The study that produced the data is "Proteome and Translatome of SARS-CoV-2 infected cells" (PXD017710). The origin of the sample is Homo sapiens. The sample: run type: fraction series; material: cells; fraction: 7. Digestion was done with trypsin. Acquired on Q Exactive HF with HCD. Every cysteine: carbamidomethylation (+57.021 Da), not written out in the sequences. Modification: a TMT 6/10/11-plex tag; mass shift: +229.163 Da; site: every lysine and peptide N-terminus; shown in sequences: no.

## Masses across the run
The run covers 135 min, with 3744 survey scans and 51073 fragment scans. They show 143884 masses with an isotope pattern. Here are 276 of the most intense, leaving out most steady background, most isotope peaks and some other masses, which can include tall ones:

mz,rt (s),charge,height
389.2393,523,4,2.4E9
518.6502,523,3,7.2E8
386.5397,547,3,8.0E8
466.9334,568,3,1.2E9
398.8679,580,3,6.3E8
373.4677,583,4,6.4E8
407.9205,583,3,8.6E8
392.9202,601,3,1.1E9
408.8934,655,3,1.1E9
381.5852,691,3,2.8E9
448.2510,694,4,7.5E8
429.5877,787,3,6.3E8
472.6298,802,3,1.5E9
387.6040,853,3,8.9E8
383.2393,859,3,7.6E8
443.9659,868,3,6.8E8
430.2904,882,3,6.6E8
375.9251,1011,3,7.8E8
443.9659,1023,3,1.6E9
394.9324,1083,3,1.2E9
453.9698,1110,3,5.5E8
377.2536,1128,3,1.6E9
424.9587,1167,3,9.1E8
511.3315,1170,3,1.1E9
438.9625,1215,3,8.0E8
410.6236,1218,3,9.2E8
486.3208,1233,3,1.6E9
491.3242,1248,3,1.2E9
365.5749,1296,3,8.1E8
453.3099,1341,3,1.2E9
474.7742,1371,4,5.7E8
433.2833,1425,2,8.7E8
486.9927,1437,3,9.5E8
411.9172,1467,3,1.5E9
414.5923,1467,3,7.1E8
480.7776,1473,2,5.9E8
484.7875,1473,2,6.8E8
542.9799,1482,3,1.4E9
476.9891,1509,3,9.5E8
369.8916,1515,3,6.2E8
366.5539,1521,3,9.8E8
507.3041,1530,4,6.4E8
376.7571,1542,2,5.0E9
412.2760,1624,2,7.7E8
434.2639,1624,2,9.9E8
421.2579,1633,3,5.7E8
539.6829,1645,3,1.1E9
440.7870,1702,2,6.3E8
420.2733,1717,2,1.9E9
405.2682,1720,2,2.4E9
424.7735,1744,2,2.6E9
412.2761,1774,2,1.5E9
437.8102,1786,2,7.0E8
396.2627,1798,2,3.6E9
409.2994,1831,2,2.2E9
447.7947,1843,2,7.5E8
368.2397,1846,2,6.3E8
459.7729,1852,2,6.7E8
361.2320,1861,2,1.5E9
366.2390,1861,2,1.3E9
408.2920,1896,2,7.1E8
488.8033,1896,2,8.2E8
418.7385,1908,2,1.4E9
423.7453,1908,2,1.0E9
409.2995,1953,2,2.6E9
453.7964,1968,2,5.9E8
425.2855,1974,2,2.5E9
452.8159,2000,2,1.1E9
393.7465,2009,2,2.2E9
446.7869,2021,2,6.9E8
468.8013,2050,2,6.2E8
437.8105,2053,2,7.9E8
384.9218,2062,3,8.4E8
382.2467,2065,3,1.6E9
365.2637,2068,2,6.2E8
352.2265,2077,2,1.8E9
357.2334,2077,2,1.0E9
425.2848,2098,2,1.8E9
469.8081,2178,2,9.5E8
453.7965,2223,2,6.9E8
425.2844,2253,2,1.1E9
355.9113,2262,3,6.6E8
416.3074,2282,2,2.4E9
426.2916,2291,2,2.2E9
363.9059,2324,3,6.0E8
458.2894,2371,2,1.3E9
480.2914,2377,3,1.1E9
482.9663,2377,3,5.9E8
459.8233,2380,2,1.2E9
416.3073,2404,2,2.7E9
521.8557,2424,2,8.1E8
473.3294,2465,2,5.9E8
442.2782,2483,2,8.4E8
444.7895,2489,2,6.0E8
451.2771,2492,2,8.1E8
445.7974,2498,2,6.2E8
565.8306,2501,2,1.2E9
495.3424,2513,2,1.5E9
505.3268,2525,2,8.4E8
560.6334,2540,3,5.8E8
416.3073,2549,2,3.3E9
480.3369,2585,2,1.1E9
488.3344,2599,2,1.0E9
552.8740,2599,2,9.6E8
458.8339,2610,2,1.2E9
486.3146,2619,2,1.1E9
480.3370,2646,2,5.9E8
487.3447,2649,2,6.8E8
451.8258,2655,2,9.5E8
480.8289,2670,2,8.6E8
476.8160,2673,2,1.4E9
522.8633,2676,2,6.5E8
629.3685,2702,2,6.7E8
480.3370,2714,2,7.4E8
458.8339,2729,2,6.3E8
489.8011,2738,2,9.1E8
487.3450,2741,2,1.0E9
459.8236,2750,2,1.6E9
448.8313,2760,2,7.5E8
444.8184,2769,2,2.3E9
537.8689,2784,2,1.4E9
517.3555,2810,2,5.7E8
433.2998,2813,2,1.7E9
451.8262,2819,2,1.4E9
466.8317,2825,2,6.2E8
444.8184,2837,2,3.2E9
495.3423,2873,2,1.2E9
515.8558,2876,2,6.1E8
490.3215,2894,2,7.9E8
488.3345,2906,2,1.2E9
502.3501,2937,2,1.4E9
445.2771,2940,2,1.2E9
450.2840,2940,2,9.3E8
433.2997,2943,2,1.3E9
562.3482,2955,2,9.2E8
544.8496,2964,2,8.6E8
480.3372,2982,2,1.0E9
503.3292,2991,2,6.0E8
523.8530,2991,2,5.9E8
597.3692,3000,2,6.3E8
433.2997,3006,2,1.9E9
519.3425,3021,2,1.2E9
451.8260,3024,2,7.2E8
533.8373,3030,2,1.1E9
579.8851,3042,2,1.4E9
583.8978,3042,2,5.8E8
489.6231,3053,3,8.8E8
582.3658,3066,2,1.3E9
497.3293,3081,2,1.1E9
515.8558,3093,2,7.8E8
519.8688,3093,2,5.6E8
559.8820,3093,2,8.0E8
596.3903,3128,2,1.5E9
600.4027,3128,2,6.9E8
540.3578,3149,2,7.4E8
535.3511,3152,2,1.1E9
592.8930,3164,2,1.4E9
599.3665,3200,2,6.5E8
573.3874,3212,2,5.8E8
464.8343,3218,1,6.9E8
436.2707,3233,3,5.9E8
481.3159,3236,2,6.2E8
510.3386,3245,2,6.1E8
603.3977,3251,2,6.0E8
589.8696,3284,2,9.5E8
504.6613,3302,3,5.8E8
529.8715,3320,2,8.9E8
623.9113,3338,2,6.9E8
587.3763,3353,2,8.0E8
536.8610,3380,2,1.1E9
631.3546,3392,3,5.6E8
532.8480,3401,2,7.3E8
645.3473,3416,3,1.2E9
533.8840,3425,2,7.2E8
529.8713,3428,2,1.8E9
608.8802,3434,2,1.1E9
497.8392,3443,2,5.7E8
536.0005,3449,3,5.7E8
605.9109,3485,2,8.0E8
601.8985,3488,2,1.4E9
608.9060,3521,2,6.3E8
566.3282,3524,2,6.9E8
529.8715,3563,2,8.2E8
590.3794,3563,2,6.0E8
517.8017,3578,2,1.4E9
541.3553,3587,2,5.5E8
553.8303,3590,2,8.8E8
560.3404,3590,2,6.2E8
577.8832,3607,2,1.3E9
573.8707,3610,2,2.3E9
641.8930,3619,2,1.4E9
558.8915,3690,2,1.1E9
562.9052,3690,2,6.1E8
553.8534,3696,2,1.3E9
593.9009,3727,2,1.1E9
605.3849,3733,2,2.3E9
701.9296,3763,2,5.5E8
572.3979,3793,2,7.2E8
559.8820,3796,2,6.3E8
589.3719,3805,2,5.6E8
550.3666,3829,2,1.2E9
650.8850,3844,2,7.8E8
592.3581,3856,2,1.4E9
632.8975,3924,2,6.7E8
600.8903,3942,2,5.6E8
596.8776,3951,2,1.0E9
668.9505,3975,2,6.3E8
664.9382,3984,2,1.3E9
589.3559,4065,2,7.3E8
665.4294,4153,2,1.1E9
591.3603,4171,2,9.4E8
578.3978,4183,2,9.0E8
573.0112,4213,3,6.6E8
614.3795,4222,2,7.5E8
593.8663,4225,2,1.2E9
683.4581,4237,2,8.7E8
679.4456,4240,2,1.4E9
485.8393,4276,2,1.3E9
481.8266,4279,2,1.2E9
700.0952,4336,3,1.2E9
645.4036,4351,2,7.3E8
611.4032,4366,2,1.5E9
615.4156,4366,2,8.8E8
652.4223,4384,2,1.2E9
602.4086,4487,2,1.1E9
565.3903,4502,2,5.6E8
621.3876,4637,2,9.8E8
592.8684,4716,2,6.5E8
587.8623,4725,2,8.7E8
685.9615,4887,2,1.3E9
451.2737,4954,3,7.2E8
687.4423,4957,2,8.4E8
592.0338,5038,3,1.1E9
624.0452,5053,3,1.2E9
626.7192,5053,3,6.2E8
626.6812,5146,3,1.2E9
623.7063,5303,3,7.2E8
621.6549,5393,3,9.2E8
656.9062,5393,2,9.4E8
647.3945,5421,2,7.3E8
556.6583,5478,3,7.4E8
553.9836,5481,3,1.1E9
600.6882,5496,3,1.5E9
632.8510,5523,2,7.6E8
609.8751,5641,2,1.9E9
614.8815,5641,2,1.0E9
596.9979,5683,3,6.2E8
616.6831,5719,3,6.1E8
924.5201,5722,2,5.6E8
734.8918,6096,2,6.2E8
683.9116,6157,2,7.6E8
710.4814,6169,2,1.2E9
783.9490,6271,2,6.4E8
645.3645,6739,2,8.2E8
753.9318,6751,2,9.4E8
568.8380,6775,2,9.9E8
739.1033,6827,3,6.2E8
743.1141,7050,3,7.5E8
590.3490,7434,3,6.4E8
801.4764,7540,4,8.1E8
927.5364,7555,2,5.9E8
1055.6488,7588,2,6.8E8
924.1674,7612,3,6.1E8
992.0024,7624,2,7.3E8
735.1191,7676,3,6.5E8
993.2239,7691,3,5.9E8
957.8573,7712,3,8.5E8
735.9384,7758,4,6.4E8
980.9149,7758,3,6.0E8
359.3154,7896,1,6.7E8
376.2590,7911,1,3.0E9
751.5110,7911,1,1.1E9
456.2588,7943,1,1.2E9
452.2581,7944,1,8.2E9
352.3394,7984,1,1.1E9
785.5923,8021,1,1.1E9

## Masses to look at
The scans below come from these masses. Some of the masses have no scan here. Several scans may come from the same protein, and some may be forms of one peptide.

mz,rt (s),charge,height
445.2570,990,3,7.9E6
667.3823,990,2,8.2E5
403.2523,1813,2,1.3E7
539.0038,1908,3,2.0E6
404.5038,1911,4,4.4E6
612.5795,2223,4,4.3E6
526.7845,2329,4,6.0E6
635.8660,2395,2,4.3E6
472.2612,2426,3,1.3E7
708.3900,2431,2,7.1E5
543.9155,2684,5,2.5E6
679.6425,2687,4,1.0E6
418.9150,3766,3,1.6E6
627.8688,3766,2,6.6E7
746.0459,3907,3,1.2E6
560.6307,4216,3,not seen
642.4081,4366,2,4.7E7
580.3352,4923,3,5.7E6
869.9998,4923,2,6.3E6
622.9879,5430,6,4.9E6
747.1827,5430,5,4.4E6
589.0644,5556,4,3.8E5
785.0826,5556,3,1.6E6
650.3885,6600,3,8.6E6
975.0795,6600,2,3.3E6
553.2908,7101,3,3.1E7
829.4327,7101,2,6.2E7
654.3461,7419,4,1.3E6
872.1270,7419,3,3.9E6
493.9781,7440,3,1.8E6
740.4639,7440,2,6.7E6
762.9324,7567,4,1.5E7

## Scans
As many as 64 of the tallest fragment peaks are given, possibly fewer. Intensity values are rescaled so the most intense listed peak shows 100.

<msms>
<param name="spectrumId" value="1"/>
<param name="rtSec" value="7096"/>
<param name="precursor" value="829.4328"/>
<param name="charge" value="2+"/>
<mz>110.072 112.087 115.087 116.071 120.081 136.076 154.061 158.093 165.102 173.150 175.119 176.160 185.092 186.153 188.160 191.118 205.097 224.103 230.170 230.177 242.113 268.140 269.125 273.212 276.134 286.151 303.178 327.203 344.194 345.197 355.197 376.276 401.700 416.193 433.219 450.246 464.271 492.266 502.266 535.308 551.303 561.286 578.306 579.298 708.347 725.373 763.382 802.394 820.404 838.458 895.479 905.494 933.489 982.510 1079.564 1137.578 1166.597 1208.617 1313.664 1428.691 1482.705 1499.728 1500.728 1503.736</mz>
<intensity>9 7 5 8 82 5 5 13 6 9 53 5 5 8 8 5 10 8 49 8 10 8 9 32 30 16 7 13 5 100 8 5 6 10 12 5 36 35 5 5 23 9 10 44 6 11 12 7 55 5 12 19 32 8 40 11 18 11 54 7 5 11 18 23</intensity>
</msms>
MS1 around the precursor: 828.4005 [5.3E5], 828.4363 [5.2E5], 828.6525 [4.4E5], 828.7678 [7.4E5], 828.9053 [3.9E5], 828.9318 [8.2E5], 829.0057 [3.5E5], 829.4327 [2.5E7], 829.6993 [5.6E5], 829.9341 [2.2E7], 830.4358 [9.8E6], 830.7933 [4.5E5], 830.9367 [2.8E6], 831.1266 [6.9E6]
Assignments: 175.119: y1, 303.178: y2, 450.246: y3, 578.306: y5, 725.373: y6, 838.458: y7, 895.479: y8, 982.510: y9, 1079.564: y10, 1166.597: y11, 1313.664: y12, 345.197: b1, 492.266: b2, 579.298: b3, 763.382: b5, 820.404: b6, 933.489: b7, 1137.578: b9, 1208.617: b10, 158.093: y1-NH3, 286.151: y2-NH3, 433.219: y3-NH3, 708.347: y6-NH3, 561.286: b3-H2O, 802.394: b6-H2O, 464.271: a2, 551.303: a3, 905.494: a7, 185.092: int SP, 205.097: int FG, 224.103: int PSG-H2O, 242.113: int PSG, 276.134: int FQ, 355.197: int PSGI, 502.266: int PSGIF, 112.087: R-NH3 immonium, 120.081: F immonium, 230.170: intact tag
Ranking: {"DFSPSGIFGAFQR": "almost certain, 99%"}
From: ATP synthase F(0) complex subunit f, mitochondrial (ATP5MF, P56134)

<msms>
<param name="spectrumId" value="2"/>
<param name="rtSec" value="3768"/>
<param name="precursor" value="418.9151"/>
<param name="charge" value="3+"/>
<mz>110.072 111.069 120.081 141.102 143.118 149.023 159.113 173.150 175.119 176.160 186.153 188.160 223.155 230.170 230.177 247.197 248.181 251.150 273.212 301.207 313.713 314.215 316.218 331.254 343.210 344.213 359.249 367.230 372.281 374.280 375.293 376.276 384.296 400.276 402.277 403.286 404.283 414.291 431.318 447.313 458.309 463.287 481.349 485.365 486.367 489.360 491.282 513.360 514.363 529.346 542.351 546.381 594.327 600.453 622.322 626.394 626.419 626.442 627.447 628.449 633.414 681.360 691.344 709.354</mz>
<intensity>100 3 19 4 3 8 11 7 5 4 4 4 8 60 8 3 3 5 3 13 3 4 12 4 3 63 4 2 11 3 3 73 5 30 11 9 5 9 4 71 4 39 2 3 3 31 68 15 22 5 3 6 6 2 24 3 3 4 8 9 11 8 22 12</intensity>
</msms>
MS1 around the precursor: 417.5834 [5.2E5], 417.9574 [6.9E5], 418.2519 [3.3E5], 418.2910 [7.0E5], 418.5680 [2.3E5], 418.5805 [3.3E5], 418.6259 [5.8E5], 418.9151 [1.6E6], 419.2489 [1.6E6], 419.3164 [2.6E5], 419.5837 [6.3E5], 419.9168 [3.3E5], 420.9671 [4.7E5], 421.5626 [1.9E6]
Assignments: 376.276: y1, 447.313: y2, 546.381: y3, 633.414: y4, 344.213: b1, 491.282: b2, 622.322: b3, 709.354: b4, 359.249: y1-NH3, 691.344: b4-H2O, 316.218: a1, 463.287: a2, 594.327: a3, 681.360: a4, 120.081: F immonium, 230.170: intact tag
Ranking: {"NFMSVAK": "almost certain, 99%"}
From: MOB kinase activator 1A (MOB1A, Q9H8S9) (or a close relative)

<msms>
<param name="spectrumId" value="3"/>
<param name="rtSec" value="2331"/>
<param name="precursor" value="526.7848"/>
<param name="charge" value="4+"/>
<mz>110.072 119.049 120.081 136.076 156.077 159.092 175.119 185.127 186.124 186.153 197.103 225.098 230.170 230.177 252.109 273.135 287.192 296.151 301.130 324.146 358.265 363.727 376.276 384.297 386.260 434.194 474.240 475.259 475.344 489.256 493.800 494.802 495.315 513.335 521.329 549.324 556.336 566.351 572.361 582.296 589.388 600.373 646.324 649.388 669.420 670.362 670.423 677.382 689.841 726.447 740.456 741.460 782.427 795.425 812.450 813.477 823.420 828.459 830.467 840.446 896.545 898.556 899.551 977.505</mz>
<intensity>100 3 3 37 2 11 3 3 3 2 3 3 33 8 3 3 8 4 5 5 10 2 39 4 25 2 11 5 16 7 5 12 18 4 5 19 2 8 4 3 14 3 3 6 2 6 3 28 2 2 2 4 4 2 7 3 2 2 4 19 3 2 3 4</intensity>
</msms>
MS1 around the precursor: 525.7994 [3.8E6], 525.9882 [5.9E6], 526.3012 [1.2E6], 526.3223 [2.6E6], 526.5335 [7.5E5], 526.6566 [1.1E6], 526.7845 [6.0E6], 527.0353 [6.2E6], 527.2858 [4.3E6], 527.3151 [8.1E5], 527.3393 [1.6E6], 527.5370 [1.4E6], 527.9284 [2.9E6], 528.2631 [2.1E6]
Assignments: 376.276: y1, 475.344: y2, 589.388: y3, 726.447: y4, 363.727: y4^2, 813.477: y5, 287.192: b1, 386.260: b2, 549.324: b3, 677.382: b4, 840.446: b5, 977.505: b6, 489.256: b6^2, 582.296: b7^2, 646.324: b8^2, 689.841: b9^2, 572.361: y3-NH3, 823.420: b5-NH3, 358.265: a2, 521.329: a3, 649.388: a4, 812.450: a5, 197.103: int SH-CO, 225.098: int SH, 252.109: int HN, 273.135: int YH-CO, 296.151: int HW-CO, 301.130: int YH, 324.146: int HW, 110.072: H immonium, 136.076: Y immonium, 159.092: W immonium, 230.170: intact tag
Ranking: {"GVYQYHWQSHNVK": "almost certain, 99%"}
From: Unconventional myosin-Ie (MYO1E, Q12965)

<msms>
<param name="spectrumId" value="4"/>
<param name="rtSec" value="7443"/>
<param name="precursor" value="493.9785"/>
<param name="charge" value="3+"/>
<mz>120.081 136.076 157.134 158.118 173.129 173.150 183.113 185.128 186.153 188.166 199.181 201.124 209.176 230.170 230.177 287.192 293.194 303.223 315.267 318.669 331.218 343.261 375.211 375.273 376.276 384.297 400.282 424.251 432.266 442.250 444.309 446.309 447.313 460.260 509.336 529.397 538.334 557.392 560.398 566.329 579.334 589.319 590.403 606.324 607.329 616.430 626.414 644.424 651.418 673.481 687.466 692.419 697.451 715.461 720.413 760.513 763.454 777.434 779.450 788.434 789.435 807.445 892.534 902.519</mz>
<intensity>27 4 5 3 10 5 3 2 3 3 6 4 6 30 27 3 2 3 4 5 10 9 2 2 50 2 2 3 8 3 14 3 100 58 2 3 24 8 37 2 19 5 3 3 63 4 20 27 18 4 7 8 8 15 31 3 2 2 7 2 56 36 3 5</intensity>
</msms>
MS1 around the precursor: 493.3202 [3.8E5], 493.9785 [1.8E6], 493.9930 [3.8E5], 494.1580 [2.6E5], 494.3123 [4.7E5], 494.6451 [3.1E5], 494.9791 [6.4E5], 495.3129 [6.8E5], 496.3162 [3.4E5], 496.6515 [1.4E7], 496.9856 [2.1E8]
Assignments: 376.276: y1, 447.313: y2, 560.398: y3, 673.481: y4, 760.513: y5, 331.218: b1, 460.260: b2, 607.329: b3, 720.413: b4, 807.445: b5, 442.250: b2-H2O, 589.319: b3-H2O, 789.435: b5-H2O, 902.519: b6-H2O, 303.223: a1, 432.266: a2, 579.334: a3, 692.419: a4, 779.450: a5, 157.134: int LA-CO, 173.129: int LS-CO, 183.113: int LS-H2O, 185.128: int LA, 201.124: int LS, 120.081: F immonium, 230.170: intact tag
Ranking: {"TEFLSLLAK": "almost certain, 99%"}
From: Unconventional myosin-Ie (MYO1E, Q12965)

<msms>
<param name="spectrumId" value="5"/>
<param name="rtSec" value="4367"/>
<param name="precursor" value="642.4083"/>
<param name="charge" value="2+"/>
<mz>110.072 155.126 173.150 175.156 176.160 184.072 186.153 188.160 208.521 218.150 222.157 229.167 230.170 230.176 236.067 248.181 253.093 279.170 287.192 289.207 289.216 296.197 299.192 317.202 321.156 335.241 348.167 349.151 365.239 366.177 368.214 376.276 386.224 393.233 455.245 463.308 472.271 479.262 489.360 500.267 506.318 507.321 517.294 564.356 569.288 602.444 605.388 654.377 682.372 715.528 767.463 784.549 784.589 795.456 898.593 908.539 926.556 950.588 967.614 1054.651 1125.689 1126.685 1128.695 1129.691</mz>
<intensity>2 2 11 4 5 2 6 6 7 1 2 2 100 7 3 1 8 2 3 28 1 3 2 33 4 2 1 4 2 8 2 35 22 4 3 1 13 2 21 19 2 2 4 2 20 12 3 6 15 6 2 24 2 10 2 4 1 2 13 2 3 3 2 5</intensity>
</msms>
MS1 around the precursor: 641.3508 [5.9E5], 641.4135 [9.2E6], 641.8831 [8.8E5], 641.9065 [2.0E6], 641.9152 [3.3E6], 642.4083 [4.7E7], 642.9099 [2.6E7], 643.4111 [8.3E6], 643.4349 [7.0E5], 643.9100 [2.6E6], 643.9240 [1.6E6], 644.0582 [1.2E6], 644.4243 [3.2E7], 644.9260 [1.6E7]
Assignments: 376.276: y1, 489.360: y2, 602.444: y3, 715.528: y4, 967.614: y6, 317.202: b1, 569.288: b3, 682.372: b4, 795.456: b5, 908.539: b6, 950.588: y6-NH3, 289.207: a1, 654.377: a4, 767.463: a5, 366.177: int HDL, 479.262: int HDLL, 110.072: H immonium, 230.170: intact tag
Ranking: {"SHDLLLK": "about even, 45%", "SHLDLLK": "less likely, 25%", "SHLDLIK": "less likely, 5%"}

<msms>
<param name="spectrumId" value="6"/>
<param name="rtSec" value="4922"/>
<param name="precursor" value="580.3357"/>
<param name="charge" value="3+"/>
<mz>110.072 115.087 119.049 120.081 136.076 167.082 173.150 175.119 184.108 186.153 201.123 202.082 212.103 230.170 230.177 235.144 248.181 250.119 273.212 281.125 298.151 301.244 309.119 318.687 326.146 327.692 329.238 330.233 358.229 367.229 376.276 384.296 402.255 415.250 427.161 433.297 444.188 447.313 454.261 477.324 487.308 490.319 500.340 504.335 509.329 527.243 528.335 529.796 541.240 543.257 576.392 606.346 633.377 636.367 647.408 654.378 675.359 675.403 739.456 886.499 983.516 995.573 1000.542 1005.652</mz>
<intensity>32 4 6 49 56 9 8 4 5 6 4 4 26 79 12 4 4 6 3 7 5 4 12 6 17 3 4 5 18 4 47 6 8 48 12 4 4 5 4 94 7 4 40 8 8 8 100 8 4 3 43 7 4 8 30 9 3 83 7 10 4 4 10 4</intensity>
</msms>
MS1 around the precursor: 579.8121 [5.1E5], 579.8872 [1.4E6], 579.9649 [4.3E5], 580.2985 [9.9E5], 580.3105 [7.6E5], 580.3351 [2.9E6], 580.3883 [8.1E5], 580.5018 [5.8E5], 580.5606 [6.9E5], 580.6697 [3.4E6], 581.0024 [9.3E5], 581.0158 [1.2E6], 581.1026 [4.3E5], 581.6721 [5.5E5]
Assignments: 376.276: y1, 477.324: y2, 576.392: y3, 739.456: y4, 358.229: b1, 415.250: b2, 528.335: b3, 675.403: b4, 886.499: b6, 1000.542: b7, 983.516: b7-NH3, 330.233: a1, 500.340: a3, 647.408: a4, 184.108: int PN-CO, 201.123: int VT, 212.103: int PN, 326.146: int PNN, 120.081: F immonium, 136.076: Y immonium, 230.170: intact tag
Ranking: {"QGLFPNNYVTK": "almost certain, 99%"}
From: Unconventional myosin-Ie (MYO1E, Q12965)

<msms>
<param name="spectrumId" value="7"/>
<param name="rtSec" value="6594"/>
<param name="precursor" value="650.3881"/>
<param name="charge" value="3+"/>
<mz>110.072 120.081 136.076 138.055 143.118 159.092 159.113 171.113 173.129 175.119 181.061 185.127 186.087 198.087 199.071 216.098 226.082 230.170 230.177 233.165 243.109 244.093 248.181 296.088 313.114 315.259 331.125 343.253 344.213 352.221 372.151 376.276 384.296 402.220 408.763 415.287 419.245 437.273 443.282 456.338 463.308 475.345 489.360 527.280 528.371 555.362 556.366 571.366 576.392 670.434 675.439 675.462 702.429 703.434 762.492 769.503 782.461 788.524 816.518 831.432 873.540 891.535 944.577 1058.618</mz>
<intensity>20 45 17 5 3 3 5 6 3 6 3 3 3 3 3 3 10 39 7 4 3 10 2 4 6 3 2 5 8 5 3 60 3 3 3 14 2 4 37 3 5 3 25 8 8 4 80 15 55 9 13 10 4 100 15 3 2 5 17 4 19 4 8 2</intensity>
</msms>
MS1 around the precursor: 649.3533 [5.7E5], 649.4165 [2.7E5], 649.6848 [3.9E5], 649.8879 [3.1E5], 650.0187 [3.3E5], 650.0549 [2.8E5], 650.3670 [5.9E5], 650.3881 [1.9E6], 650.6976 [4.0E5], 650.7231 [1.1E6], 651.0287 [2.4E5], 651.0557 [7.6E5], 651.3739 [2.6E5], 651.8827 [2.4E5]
Assignments: 376.276: y1, 489.360: y2, 576.392: y3, 675.462: y4, 762.492: y5, 891.535: y6, 344.213: b2, 443.282: b3, 556.366: b4, 703.434: b5, 816.518: b6, 873.540: b7, 944.577: b8, 1058.618: b9, 415.287: a3, 528.371: a4, 675.439: a5, 788.524: a6, 143.118: int IG-CO, 171.113: int IG, 186.087: int AN, 216.098: int NE-CO, 226.082: int NE-H2O, 243.109: int GAN, 244.093: int NE, 313.114: int NES-H2O, 331.125: int NES, 372.151: int GANE, 120.081: F immonium, 230.170: intact tag
Ranking: {"GGVLFIGANESVSLK": "almost certain, 99%"}
From: Mannose-6-phosphate isomerase (MPI, P34949)

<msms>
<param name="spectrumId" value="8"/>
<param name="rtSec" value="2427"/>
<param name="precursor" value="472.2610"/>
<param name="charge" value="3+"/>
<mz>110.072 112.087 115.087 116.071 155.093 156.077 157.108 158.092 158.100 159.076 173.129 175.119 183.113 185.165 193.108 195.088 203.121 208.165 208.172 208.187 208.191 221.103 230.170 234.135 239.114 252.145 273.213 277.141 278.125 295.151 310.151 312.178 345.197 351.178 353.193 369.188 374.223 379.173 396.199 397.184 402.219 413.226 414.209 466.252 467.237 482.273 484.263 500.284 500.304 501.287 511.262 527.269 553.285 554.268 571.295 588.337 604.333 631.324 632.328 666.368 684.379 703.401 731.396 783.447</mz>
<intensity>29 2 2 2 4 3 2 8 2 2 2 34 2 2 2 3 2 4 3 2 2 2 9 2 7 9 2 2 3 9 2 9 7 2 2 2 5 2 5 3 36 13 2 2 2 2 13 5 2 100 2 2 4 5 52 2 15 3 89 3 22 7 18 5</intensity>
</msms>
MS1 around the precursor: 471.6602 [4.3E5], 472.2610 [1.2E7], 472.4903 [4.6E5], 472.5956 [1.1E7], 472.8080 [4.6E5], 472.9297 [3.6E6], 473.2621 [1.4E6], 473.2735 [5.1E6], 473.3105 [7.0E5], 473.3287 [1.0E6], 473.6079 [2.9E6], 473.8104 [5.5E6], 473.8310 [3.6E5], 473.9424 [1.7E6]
Assignments: 175.119: y1, 312.178: y2, 413.226: y3, 484.263: y4, 571.295: y5, 684.379: y6, 783.447: y7, 345.197: b1, 402.219: b2, 501.287: b3, 632.328: b4, 731.396: b5, 157.108: y1-H2O, 158.092: y1-NH3, 295.151: y2-NH3, 396.199: y3-NH3, 467.237: y4-NH3, 553.285: y5-H2O, 554.268: y5-NH3, 666.368: y6-H2O, 374.223: a2, 604.333: a4, 703.401: a5, 466.252: precursor-H2O^3, 159.076: int SA, 221.103: int TH-H2O, 239.114: int TH, 310.151: int ATH, 397.184: int SATH, 110.072: H immonium, 112.087: R-NH3 immonium, 230.170: intact tag
Ranking: {"DGVMVLSATHR": "almost certain, 99%"}
From: 5'-AMP-activated protein kinase subunit beta-1 (PRKAB1, Q9Y478)

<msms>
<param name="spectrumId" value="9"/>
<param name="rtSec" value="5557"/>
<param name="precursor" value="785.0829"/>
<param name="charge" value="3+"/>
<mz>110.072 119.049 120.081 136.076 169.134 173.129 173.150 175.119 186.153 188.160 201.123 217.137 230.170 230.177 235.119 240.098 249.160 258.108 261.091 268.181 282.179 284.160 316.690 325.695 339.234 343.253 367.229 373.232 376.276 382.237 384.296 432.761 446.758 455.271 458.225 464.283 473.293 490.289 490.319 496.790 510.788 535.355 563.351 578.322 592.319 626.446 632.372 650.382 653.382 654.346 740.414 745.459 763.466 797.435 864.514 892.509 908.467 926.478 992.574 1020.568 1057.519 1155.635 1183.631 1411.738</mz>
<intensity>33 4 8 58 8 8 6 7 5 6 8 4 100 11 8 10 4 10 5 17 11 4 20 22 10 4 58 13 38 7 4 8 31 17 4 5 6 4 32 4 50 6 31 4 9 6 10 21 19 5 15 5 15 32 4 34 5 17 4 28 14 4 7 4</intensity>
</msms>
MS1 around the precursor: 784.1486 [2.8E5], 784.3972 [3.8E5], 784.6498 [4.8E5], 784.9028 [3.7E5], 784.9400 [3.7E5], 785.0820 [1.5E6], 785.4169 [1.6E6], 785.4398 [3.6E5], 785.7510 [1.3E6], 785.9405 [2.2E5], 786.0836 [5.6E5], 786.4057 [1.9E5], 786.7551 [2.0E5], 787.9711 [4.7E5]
Assignments: 376.276: y1, 490.319: y2, 653.382: y3, 740.414: y4, 797.435: y5, 926.478: y6, 1057.519: y7, 367.229: b1, 464.283: b2, 563.351: b3, 282.179: b3^2, 650.382: b4, 325.695: b4^2, 763.466: b5, 382.237: b5^2, 892.509: b6, 446.758: b6^2, 1020.568: b7, 510.788: b7^2, 1183.631: b8, 592.319: b8^2, 473.293: y2-NH3, 908.467: y6-H2O, 632.372: b4-H2O, 316.690: b4-H2O^2, 745.459: b5-H2O, 373.232: b5-H2O^2, 339.234: a1, 535.355: a3, 864.514: a6, 992.574: a7, 1155.635: a8, 173.129: int SL-CO, 201.123: int SL, 240.098: int EQ-H2O, 258.108: int EQ, 261.091: int ME, 284.160: int PVS, 458.225: int SLEQ, 654.346: int PVSLEQ, 110.072: H immonium, 136.076: Y immonium, 230.170: intact tag
Ranking: {"HPVSLEQYLMEGSYNK": "almost certain, 99%"}
From: 26S proteasome non-ATPase regulatory subunit 8 (PSMD8, P48556)

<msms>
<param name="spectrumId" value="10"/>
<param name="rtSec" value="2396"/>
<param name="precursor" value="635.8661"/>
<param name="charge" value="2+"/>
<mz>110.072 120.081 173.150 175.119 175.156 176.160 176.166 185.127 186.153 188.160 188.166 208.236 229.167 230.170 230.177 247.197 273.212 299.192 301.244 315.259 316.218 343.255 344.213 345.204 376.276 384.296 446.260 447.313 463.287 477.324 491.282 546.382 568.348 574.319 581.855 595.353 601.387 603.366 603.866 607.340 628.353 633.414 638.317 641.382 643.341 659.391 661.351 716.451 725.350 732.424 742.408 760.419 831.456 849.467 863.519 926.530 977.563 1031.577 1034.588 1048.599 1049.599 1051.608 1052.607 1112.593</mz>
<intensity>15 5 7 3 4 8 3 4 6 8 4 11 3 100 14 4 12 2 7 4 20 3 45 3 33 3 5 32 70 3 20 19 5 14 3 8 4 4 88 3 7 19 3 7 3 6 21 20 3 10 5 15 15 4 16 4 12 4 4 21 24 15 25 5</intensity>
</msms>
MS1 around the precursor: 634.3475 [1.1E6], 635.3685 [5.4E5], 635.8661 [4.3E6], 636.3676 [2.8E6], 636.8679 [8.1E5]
Compared with scan 2, the neutral mass is about 15.99 Da heavier. The peaks in common include that scan's b1, b2, y1, y2, y3 and y4. Moved by the same mass: scan 2's b3 to 638.317, b4 to 725.350.
Assignments: 376.276: y1, 447.313: y2, 546.382: y3, 633.414: y4, 344.213: b1, 491.282: b2, 638.317: b3, 725.350: b4, 716.451: y5-CH4SO, 863.519: y6-CH4SO, 574.319: b3-CH4SO, 661.351: b4-CH4SO, 760.419: b5-CH4SO, 831.456: b6-CH4SO, 316.218: a1, 463.287: a2, 603.866: precursor-CH4SO^2, 120.081: F immonium, 230.170: intact tag
Ranking: {"NFM(ox)SVAK": "almost certain, 99%"}
From: MOB kinase activator 1A (MOB1A, Q9H8S9) (or a close relative)

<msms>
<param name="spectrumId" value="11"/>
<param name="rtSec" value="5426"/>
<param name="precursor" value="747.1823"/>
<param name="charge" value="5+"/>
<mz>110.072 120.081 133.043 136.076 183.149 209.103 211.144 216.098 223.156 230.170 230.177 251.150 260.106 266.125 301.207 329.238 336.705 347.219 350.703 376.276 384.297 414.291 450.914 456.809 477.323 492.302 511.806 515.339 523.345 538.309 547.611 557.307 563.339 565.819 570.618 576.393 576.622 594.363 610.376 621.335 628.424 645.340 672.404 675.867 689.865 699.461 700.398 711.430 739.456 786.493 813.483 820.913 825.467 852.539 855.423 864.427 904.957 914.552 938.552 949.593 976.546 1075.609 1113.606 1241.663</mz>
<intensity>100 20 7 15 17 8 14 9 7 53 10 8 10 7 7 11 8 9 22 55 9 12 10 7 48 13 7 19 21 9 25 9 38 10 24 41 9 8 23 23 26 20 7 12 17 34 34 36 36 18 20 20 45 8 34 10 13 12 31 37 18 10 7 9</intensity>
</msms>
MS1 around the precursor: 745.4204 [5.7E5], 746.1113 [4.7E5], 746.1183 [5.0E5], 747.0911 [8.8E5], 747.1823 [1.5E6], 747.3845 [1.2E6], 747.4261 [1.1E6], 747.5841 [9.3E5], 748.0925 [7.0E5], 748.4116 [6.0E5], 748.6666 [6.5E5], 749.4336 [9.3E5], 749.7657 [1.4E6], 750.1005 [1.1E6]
Assignments: 376.276: y1, 523.345: y2, 610.376: y3, 711.430: y4, 825.467: y5, 938.552: y6, 1075.609: y7, 538.309: y7^2, 329.238: b1, 492.302: b2, 563.339: b3, 700.398: b4, 350.703: b4^2, 813.483: b5, 976.546: b6, 1113.606: b7, 557.307: b7^2, 1241.663: b8, 621.335: b8^2, 689.865: b9^2, 820.913: b11^2, 547.611: b11^3, 864.427: b12^2, 576.622: b12^3, 855.423: b12-H2O^2, 904.957: b13-H2O^2, 672.404: a4, 209.103: int AH, 216.098: int NT, 223.156: int HI-CO, 251.150: int HI, 260.106: int MQ, 266.125: int HQ, 110.072: H immonium, 120.081: F immonium, 136.076: Y immonium, 230.170: intact tag
Ranking: {"VYAHIYHQHFDSVMQLQEEAHLNTSFK isolated at M+1": "more likely than not, 75%", "VYAHIYHQHFDSVMQLQ(deam)EEAHLNTSFK": "less likely, 10%", "VYAHIYHQHFDSVMQ(deam)LQEEAHLNTSFK": "less likely, 10%"}
The extra dalton could be deamidation or an isotope peak.
From: MOB kinase activator 1A (MOB1A, Q9H8S9)

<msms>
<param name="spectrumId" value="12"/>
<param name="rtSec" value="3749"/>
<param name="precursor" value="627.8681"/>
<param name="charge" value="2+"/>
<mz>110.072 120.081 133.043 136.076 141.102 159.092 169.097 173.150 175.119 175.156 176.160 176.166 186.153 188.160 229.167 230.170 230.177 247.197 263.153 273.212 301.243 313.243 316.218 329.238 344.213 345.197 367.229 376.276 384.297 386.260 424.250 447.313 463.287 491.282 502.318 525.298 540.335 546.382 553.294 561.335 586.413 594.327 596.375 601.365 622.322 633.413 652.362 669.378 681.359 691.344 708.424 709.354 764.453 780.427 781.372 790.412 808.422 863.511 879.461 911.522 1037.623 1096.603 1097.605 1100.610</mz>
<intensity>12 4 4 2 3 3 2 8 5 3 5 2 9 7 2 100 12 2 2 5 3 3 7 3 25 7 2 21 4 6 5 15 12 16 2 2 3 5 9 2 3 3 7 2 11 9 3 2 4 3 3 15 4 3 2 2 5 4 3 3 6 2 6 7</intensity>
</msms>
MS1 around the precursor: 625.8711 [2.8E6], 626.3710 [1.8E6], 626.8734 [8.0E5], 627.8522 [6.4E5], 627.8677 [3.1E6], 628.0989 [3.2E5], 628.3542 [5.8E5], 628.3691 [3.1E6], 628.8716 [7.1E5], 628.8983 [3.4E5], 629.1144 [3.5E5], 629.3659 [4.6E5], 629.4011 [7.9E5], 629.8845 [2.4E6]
Same neutral mass as scan 2, at another charge and at about the same time. Recurring here: scan 2's b1, b2, b3, b4, y1, y2, y3 and y4.
Assignments: 376.276: y1, 447.313: y2, 546.382: y3, 633.413: y4, 764.453: y5, 911.522: y6, 344.213: b1, 491.282: b2, 622.322: b3, 709.354: b4, 808.422: b5, 879.461: b6, 691.344: b4-H2O, 790.412: b5-H2O, 316.218: a1, 463.287: a2, 594.327: a3, 681.359: a4, 780.427: a5, 120.081: F immonium, 230.170: intact tag
Ranking: {"NFMSVAK": "almost certain, 99%"}
From: MOB kinase activator 1A (MOB1A, Q9H8S9) (or a close relative)

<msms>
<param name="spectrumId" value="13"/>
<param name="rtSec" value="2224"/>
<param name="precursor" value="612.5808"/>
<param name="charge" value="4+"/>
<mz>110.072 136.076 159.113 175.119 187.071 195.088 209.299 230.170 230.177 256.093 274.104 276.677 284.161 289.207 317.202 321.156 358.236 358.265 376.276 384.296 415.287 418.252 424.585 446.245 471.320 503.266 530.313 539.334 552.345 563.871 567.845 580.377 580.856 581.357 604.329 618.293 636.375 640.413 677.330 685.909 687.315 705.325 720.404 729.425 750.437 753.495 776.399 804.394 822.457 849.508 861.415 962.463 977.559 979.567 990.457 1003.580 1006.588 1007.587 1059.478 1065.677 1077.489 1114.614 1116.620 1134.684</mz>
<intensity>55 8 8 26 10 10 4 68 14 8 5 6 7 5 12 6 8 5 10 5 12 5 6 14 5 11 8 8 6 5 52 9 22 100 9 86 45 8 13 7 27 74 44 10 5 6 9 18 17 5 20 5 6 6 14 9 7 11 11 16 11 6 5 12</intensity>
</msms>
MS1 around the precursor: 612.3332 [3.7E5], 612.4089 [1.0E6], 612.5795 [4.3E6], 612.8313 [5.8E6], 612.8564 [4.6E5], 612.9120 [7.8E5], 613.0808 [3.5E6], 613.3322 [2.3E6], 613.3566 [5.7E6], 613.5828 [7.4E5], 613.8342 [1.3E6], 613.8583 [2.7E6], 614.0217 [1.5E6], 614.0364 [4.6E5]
Assignments: 175.119: y1, 720.404: y6, 539.334: y7^2, 1134.684: y8, 567.845: y8^2, 636.375: y9^2, 424.585: y9^3, 685.909: y10^2, 729.425: y11^2, 822.457: y13^2, 317.202: b1, 446.245: b2, 503.266: b3, 618.293: b4, 705.325: b5, 804.394: b6, 861.415: b7, 990.457: b8, 1077.489: b9, 321.156: y2-NH3, 687.315: b5-H2O, 1059.478: b9-H2O, 289.207: a1, 418.252: a2, 677.330: a5, 776.399: a6, 962.463: a8, 187.071: int EG, 195.088: int HG, 256.093: int GES-H2O, 274.104: int GES, 284.161: int PSV, 415.287: int GK, 552.345: int HGK, 110.072: H immonium, 136.076: Y immonium, 230.170: intact tag
Ranking: {"SEGDSVGESVHGKPSVVYR": "almost certain, 99%"}
From: Protein RER1 (RER1, O15258)

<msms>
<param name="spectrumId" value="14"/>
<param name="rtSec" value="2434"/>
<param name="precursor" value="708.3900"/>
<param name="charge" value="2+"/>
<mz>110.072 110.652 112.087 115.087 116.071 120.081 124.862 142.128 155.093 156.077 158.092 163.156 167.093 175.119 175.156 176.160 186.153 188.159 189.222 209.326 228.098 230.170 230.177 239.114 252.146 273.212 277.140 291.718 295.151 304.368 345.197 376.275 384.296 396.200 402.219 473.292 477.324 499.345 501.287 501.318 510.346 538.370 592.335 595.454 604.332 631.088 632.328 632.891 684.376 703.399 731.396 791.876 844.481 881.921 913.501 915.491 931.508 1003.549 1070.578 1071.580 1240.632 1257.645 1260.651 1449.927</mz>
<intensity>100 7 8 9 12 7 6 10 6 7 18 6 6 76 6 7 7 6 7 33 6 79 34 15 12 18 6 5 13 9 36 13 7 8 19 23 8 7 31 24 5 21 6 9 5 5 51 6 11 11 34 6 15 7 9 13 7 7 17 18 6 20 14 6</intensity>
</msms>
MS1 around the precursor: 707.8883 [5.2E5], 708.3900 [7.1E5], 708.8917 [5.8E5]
Assignments: 175.119: y1, 684.376: y6, 1070.578: y10, 345.197: b1, 402.219: b2, 501.287: b3, 632.328: b4, 731.396: b5, 844.481: b6, 931.508: b7, 158.092: y1-NH3, 295.151: y2-NH3, 396.200: y3-NH3, 913.501: b7-H2O, 473.292: a3, 604.332: a4, 703.399: a5, 239.114: int TH, 110.072: H immonium, 112.087: R-NH3 immonium, 230.170: intact tag, 1071.580: y10 13C
Ranking: {"DGVMVLSATHR isolated at M+1": "almost certain, 99%"}
From: 5'-AMP-activated protein kinase subunit beta-1 (PRKAB1, Q9Y478)

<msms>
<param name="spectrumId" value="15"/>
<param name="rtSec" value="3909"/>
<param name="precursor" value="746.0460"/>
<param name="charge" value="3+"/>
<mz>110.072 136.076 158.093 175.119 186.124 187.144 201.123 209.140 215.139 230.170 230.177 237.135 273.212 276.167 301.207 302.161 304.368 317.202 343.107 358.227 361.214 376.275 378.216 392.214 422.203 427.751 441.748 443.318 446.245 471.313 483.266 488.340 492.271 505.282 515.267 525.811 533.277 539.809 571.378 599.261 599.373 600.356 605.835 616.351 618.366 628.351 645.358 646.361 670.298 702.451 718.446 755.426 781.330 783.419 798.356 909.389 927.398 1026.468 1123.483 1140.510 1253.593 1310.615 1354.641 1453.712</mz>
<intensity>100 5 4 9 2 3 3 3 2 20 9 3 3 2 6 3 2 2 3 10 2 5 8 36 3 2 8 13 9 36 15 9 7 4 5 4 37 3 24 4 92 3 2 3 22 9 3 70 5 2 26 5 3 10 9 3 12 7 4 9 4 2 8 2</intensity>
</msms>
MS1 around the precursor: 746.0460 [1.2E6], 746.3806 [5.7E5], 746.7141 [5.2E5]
Assignments: 175.119: y1, 276.167: y2, 599.261: y4, 670.298: y5, 798.356: y6, 927.398: y7, 1026.468: y8, 1140.510: y9, 1253.593: y10, 1354.641: y11, 1453.712: y12, 317.202: b1, 446.245: b2, 533.277: b3, 646.361: b4, 783.419: b5, 392.214: b5^2, 441.748: b6^2, 492.271: b7^2, 605.835: b9^2, 158.093: y1-NH3, 422.203: y3-NH3, 781.330: y6-NH3, 909.389: y7-H2O, 1123.483: y9-NH3, 515.267: b3-H2O, 628.351: b4-H2O, 483.266: b7-H2O^2, 539.809: b8-H2O^2, 505.282: a3, 618.366: a4, 755.426: a5, 187.144: int TL-CO, 201.123: int SI, 209.140: int HV-CO, 215.139: int TL, 237.135: int HV, 110.072: H immonium, 136.076: Y immonium, 230.170: intact tag
Ranking: {"SESIHVTLNVEQACYTR": "almost certain, 99%"}
From: Unconventional myosin-Ie (MYO1E, Q12965)

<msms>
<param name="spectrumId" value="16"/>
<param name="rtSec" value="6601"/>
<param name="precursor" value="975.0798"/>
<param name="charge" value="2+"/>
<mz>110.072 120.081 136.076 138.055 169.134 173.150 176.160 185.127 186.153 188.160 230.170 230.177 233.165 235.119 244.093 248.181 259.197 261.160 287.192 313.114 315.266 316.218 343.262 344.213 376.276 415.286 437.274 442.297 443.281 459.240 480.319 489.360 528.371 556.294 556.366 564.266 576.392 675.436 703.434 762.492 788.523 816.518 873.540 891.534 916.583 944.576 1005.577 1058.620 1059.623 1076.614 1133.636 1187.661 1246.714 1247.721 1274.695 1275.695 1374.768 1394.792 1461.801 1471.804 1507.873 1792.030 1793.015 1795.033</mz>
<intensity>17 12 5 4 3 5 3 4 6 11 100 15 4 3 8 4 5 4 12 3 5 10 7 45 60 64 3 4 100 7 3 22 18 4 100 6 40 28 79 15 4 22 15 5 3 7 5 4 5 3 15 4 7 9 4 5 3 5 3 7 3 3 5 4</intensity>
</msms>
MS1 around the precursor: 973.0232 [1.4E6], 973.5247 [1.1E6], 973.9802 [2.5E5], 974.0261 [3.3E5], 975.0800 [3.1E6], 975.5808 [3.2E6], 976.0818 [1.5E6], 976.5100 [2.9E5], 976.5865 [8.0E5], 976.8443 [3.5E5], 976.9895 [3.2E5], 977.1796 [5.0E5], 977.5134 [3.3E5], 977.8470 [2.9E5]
Same neutral mass as scan 7, in a different charge state and at about the same time. Shared peaks include scan 7's b7, b8, b9, y1, y2, y3, y5 and y6.
Assignments: 376.276: y1, 489.360: y2, 576.392: y3, 762.492: y5, 891.534: y6, 1005.577: y7, 1076.614: y8, 1133.636: y9, 1246.714: y10, 287.192: b1, 344.213: b2, 443.281: b3, 556.366: b4, 703.434: b5, 816.518: b6, 873.540: b7, 944.576: b8, 1058.620: b9, 1187.661: b10, 1274.695: b11, 259.197: a1, 316.218: a2, 415.286: a3, 528.371: a4, 675.436: a5, 788.523: a6, 916.583: a8, 233.165: int LF-CO, 244.093: int NE, 261.160: int LF, 120.081: F immonium, 230.170: intact tag, 1059.623: b9 13C, 1247.721: y10 13C, 1275.695: b11 13C
Ranking: {"GGVLFIGANESVSLK": "almost certain, 99%"}
From: Mannose-6-phosphate isomerase (MPI, P34949)

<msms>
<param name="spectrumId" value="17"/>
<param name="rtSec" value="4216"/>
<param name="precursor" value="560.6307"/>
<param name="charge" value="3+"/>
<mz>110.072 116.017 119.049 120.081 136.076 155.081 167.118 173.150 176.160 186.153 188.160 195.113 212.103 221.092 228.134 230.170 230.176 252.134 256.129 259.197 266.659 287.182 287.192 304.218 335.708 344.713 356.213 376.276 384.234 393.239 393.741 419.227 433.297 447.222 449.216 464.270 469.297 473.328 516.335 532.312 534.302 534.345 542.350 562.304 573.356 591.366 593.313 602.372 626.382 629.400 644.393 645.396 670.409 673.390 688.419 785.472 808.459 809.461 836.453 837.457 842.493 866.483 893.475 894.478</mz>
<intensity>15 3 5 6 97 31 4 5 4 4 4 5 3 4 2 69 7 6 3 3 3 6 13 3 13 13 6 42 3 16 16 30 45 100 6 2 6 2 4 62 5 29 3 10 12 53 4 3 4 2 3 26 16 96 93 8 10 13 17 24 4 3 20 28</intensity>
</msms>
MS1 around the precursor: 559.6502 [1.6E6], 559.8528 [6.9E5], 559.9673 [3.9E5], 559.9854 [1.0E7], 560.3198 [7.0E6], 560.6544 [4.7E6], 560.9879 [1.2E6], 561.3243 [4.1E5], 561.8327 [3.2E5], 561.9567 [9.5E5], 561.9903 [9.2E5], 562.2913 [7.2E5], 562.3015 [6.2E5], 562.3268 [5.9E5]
Assignments: no ion series assigned
Ranking: unassigned
A peptide near this m/z would explain some peaks: GCLLYGPPGTGK (3+, m/z 559.99): 376.276: y1, 433.297: y2, 447.222: b2, 534.345: y3, 591.366: y4, 673.390: b4, 688.419: y5, 785.472: y6, 836.453: b5, 842.493: y7, 893.475: b6

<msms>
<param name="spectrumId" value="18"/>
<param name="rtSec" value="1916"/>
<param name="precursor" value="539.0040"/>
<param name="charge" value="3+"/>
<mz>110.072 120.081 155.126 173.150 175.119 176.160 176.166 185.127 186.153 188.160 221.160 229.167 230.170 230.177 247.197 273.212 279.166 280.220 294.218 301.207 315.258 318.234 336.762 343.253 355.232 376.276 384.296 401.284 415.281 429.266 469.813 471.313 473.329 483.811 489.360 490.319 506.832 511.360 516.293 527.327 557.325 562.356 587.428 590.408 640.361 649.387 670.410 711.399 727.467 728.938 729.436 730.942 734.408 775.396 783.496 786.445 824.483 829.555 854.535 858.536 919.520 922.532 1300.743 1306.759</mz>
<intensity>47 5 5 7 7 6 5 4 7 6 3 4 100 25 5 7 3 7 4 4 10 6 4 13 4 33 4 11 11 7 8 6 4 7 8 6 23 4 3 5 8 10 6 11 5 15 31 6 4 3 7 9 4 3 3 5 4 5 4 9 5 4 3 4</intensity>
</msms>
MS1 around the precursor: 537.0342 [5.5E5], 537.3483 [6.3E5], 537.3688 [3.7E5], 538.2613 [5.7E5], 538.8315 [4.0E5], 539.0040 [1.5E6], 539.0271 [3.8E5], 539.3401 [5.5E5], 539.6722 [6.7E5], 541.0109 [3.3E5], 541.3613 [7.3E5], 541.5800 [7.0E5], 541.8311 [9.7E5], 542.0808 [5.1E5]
Assignments: 376.276: y1, 562.356: y2, 649.387: y3, 786.445: y4, 587.428: b1, 294.218: b1^2, 829.555: b3, 415.281: b3^2, 483.811: b4^2, 527.327: b5^2, 110.072: H immonium, 230.170: intact tag
Ranking: {"KLEHSWK": "almost certain, 99%"}
From: Putative PIP5K1A and PSMD4-like protein (PIPSL, A2A3N6) (or a close relative)

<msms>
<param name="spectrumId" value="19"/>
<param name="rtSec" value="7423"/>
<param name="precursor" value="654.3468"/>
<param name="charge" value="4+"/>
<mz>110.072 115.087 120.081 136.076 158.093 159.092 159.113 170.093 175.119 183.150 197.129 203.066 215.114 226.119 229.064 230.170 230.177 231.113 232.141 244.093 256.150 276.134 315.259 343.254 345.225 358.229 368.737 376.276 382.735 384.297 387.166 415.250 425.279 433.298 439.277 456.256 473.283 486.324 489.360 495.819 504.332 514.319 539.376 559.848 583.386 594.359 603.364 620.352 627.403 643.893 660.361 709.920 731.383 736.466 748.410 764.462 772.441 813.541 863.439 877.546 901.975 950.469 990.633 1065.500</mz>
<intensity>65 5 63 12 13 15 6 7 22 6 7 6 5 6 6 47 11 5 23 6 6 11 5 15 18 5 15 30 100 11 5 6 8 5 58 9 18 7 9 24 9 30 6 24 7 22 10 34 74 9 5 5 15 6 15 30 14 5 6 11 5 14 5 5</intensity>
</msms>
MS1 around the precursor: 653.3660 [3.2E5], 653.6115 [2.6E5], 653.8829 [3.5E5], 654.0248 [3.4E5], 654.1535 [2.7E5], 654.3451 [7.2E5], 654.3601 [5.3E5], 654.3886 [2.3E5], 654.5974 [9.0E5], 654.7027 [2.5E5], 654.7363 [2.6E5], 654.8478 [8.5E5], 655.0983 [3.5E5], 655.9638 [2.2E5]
Assignments: 175.119: y1, 232.141: y2, 345.225: y3, 473.283: y4, 620.352: y5, 748.410: y6, 863.439: y7, 950.469: y8, 1065.500: y9, 358.229: b1, 415.250: b2, 514.319: b3, 627.403: b4, 764.462: b5, 382.735: b5^2, 877.546: b6, 439.277: b6^2, 990.633: b7, 495.819: b7^2, 559.848: b8^2, 603.364: b9^2, 709.920: b11^2, 158.093: y1-NH3, 215.114: y2-NH3, 456.256: y4-NH3, 731.383: y6-NH3, 594.359: b9-H2O^2, 643.893: b10-H2O^2, 486.324: a3, 736.466: a5, 203.066: int DS, 244.093: int DQ, 276.134: int QF, 110.072: H immonium, 120.081: F immonium, 230.170: intact tag
Ranking: {"QGVLHLLQSVNMDSDQFQLGR": "almost certain, 99%"}
From: Unconventional myosin-Ie (MYO1E, Q12965)

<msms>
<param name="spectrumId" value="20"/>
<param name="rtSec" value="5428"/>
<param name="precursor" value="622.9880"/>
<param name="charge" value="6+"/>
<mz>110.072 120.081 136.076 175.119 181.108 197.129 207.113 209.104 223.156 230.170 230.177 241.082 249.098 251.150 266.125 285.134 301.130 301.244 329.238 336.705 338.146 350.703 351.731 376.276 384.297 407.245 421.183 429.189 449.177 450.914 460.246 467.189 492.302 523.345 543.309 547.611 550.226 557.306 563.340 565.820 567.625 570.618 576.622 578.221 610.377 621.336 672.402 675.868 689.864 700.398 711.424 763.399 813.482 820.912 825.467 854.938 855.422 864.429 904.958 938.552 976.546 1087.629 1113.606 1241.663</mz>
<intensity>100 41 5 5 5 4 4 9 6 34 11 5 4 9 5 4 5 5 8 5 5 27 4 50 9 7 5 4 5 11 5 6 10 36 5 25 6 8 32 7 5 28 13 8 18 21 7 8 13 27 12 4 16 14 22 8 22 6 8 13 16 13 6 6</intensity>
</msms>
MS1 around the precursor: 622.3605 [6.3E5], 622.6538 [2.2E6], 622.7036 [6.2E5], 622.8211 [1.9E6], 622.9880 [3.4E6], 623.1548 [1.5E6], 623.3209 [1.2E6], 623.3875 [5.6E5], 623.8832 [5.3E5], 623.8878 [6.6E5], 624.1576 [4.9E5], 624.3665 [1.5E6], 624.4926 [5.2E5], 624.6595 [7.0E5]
Assignments: 376.276: y1, 523.345: y2, 610.377: y3, 711.424: y4, 825.467: y5, 938.552: y6, 329.238: b1, 492.302: b2, 563.340: b3, 700.398: b4, 350.703: b4^2, 813.482: b5, 407.245: b5^2, 976.546: b6, 1113.606: b7, 557.306: b7^2, 1241.663: b8, 621.336: b8^2, 689.864: b9^2, 460.246: b9^3, 763.399: b10^2, 820.912: b11^2, 547.611: b11^3, 864.429: b12^2, 576.622: b12^3, 855.422: b12-H2O^2, 904.958: b13-H2O^2, 301.244: a1, 672.402: a4, 181.108: int AH-CO, 209.104: int AH, 223.156: int HI-CO, 251.150: int HI, 266.125: int HQ, 285.134: int HF, 301.130: int YH, 338.146: int EAH, 429.189: int YHQ, 467.189: int EEAH, 110.072: H immonium, 120.081: F immonium, 136.076: Y immonium, 230.170: intact tag
Ranking: {"VYAHIYHQHFDSVMQLQEEAHLNTSFK isolated at M+2": "almost certain, 98%"}
From: MOB kinase activator 1A (MOB1A, Q9H8S9)

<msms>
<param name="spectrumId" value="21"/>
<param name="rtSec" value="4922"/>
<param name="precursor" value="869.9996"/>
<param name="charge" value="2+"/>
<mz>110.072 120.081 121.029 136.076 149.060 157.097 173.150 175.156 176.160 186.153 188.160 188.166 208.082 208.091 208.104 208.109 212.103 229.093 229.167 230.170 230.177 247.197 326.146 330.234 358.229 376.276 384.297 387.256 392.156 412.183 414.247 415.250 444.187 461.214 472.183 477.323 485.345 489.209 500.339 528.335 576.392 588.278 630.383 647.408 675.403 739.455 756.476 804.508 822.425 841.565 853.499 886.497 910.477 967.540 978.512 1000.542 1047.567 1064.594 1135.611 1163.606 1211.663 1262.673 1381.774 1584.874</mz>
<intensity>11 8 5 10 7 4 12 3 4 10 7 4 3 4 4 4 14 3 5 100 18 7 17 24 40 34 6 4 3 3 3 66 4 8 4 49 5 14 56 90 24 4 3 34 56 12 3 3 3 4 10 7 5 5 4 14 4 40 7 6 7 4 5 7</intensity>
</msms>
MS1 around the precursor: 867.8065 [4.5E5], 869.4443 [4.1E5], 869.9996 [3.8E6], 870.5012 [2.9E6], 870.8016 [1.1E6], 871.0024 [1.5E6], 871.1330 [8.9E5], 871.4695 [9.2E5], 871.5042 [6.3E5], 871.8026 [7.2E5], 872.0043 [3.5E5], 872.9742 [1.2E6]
The same neutral mass as scan 6, in a different charge state and at about the same time. The peaks in common include that scan's b3, b4, b6, b7, y1, y2, y3 and y4.
Assignments: 376.276: y1, 477.323: y2, 576.392: y3, 739.455: y4, 853.499: y5, 967.540: y6, 1064.594: y7, 1211.663: y8, 1381.774: y10, 358.229: b1, 415.250: b2, 528.335: b3, 675.403: b4, 886.497: b6, 1000.542: b7, 1163.606: b8, 1262.673: b9, 1047.567: y7-NH3, 330.234: a1, 387.256: a2, 500.339: a3, 647.408: a4, 1135.611: a8, 212.103: int PN, 229.093: int NN, 326.146: int PNN, 392.156: int NNY, 489.209: int PNNY, 588.278: int PNNYV, 120.081: F immonium, 136.076: Y immonium, 230.170: intact tag
Ranking: {"QGLFPNNYVTK": "almost certain, 99%"}
From: Unconventional myosin-Ie (MYO1E, Q12965)

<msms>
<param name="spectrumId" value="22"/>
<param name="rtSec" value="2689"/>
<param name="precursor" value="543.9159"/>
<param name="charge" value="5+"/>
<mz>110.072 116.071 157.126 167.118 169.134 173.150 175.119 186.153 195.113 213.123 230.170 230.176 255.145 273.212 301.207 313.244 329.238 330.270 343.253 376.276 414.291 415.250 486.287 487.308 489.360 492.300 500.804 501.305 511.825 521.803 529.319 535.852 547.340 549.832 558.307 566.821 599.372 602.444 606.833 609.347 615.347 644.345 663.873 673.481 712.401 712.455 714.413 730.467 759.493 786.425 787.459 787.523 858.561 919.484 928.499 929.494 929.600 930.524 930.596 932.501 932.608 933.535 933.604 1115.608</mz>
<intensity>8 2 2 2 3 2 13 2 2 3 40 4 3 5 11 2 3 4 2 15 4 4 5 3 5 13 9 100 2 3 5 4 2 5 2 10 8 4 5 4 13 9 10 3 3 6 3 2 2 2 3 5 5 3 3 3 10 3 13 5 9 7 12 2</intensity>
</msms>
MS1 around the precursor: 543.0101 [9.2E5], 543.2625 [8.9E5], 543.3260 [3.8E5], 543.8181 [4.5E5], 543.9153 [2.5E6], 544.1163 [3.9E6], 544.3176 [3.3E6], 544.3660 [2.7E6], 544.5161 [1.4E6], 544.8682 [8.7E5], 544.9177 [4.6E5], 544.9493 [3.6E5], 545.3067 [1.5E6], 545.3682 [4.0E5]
Assignments: 175.119: y1, 609.347: y5, 566.821: y10^2, 615.347: y11^2, 663.873: y12^2, 712.401: y13^2, 301.207: b1, 414.291: b2, 529.319: b3, 644.345: b4, 501.305: b5^2, 549.832: b6^2, 919.484: y8-NH3, 1115.608: y10-NH3, 558.307: y10-NH3^2, 606.833: y11-NH3^2, 492.300: b5-H2O^2, 273.212: a1, 167.118: int PP-CO, 195.113: int PP, 110.072: H immonium, 230.170: intact tag
Ranking: {"ALDDKPPPPPPPVGNRPSIHR": "almost certain, 99%"}
From: WAS/WASL-interacting protein family member 1 (WIPF1, O43516)

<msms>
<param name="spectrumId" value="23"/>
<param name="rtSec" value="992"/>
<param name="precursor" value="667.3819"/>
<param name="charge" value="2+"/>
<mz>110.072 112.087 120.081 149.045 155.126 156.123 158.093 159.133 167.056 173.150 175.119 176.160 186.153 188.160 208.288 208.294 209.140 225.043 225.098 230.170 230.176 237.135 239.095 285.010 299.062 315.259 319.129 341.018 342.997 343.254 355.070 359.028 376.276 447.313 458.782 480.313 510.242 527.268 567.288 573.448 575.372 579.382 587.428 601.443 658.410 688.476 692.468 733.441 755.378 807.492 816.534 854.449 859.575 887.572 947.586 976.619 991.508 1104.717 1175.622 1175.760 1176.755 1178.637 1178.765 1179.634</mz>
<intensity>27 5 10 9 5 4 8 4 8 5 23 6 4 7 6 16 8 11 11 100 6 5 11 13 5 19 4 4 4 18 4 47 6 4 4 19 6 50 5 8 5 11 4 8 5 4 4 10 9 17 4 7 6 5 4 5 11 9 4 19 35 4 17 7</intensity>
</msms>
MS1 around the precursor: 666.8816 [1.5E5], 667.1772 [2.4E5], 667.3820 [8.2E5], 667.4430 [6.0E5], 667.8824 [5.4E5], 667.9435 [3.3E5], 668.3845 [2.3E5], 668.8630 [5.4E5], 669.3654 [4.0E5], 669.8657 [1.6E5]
Assignments: 175.119: y1, 527.268: y5, 755.378: y7, 854.449: y8, 991.508: y9, 343.254: b1, 480.313: b2, 579.382: b3, 692.468: b4, 807.492: b5, 158.093: y1-NH3, 510.242: y5-NH3, 315.259: a1, 110.072: H immonium, 112.087: R-NH3 immonium, 230.170: intact tag
Ranking: {"IHVIDHSGAR": "almost certain, 99%"}
From: Tubulin-folding cofactor B (TBCB, Q99426)

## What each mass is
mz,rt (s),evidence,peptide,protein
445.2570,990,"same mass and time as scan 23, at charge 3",IHVIDHSGAR,TBCB
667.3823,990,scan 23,IHVIDHSGAR,TBCB
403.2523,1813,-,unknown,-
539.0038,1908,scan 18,KLEHSWK,PIPSL (or a close relative)
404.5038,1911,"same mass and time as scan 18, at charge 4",KLEHSWK,PIPSL (or a close relative)
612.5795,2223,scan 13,SEGDSVGESVHGKPSVVYR,RER1
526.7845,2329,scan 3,GVYQYHWQSHNVK,MYO1E
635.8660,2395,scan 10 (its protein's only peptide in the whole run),NFM(ox)SVAK,MOB1A (or a close relative) (rests on one peptide)
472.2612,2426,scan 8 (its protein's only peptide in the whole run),DGVMVLSATHR,PRKAB1 (rests on one peptide)
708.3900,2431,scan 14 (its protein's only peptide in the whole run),DGVMVLSATHR isolated at M+1,PRKAB1 (rests on one peptide)
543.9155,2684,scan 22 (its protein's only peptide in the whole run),ALDDKPPPPPPPVGNRPSIHR,WIPF1 (rests on one peptide)
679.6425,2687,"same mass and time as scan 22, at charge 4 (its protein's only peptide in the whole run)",ALDDKPPPPPPPVGNRPSIHR,WIPF1 (rests on one peptide)
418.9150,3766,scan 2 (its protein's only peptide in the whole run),NFMSVAK,MOB1A (or a close relative) (rests on one peptide)
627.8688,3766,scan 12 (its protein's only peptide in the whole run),NFMSVAK,MOB1A (or a close relative) (rests on one peptide)
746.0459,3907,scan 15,SESIHVTLNVEQACYTR,MYO1E
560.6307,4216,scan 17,unknown,-
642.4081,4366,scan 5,SHDLLLK (only a guess),-
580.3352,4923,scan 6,QGLFPNNYVTK,MYO1E
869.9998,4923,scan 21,QGLFPNNYVTK,MYO1E
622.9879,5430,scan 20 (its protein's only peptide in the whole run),VYAHIYHQHFDSVMQLQEEAHLNTSFK isolated at M+2,MOB1A (rests on one peptide)
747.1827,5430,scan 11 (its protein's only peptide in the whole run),VYAHIYHQHFDSVMQLQEEAHLNTSFK isolated at M+1 (uncertain),MOB1A (rests on one peptide)
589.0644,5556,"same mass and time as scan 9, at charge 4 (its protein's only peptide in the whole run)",HPVSLEQYLMEGSYNK,PSMD8 (rests on one peptide)
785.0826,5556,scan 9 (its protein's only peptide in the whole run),HPVSLEQYLMEGSYNK,PSMD8 (rests on one peptide)
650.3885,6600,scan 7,GGVLFIGANESVSLK,MPI
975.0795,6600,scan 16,GGVLFIGANESVSLK,MPI
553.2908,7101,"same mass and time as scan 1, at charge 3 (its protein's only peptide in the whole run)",DFSPSGIFGAFQR,ATP5MF (rests on one peptide)
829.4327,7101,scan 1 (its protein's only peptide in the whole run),DFSPSGIFGAFQR,ATP5MF (rests on one peptide)
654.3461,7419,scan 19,QGVLHLLQSVNMDSDQFQLGR,MYO1E
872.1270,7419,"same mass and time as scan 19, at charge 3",QGVLHLLQSVNMDSDQFQLGR,MYO1E
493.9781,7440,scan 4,TEFLSLLAK,MYO1E
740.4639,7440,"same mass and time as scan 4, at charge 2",TEFLSLLAK,MYO1E
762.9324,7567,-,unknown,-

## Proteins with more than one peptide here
- Scans 2, 10, 11, 12 and 20: 2 peptides of MOB kinase activator 1A (MOB1A, Q9H8S9). These scans cover residues 143-149 and 158-184 of its 216 residues. 1 of the peptides could also come from a close relative.
- Scans 3, 4, 6, 15, 19 and 21: 5 peptides of Unconventional myosin-Ie (MYO1E, Q12965). These scans cover residues 5-17, 336-352, 653-673, 851-859 and 1097-1107 of its 1108 residues.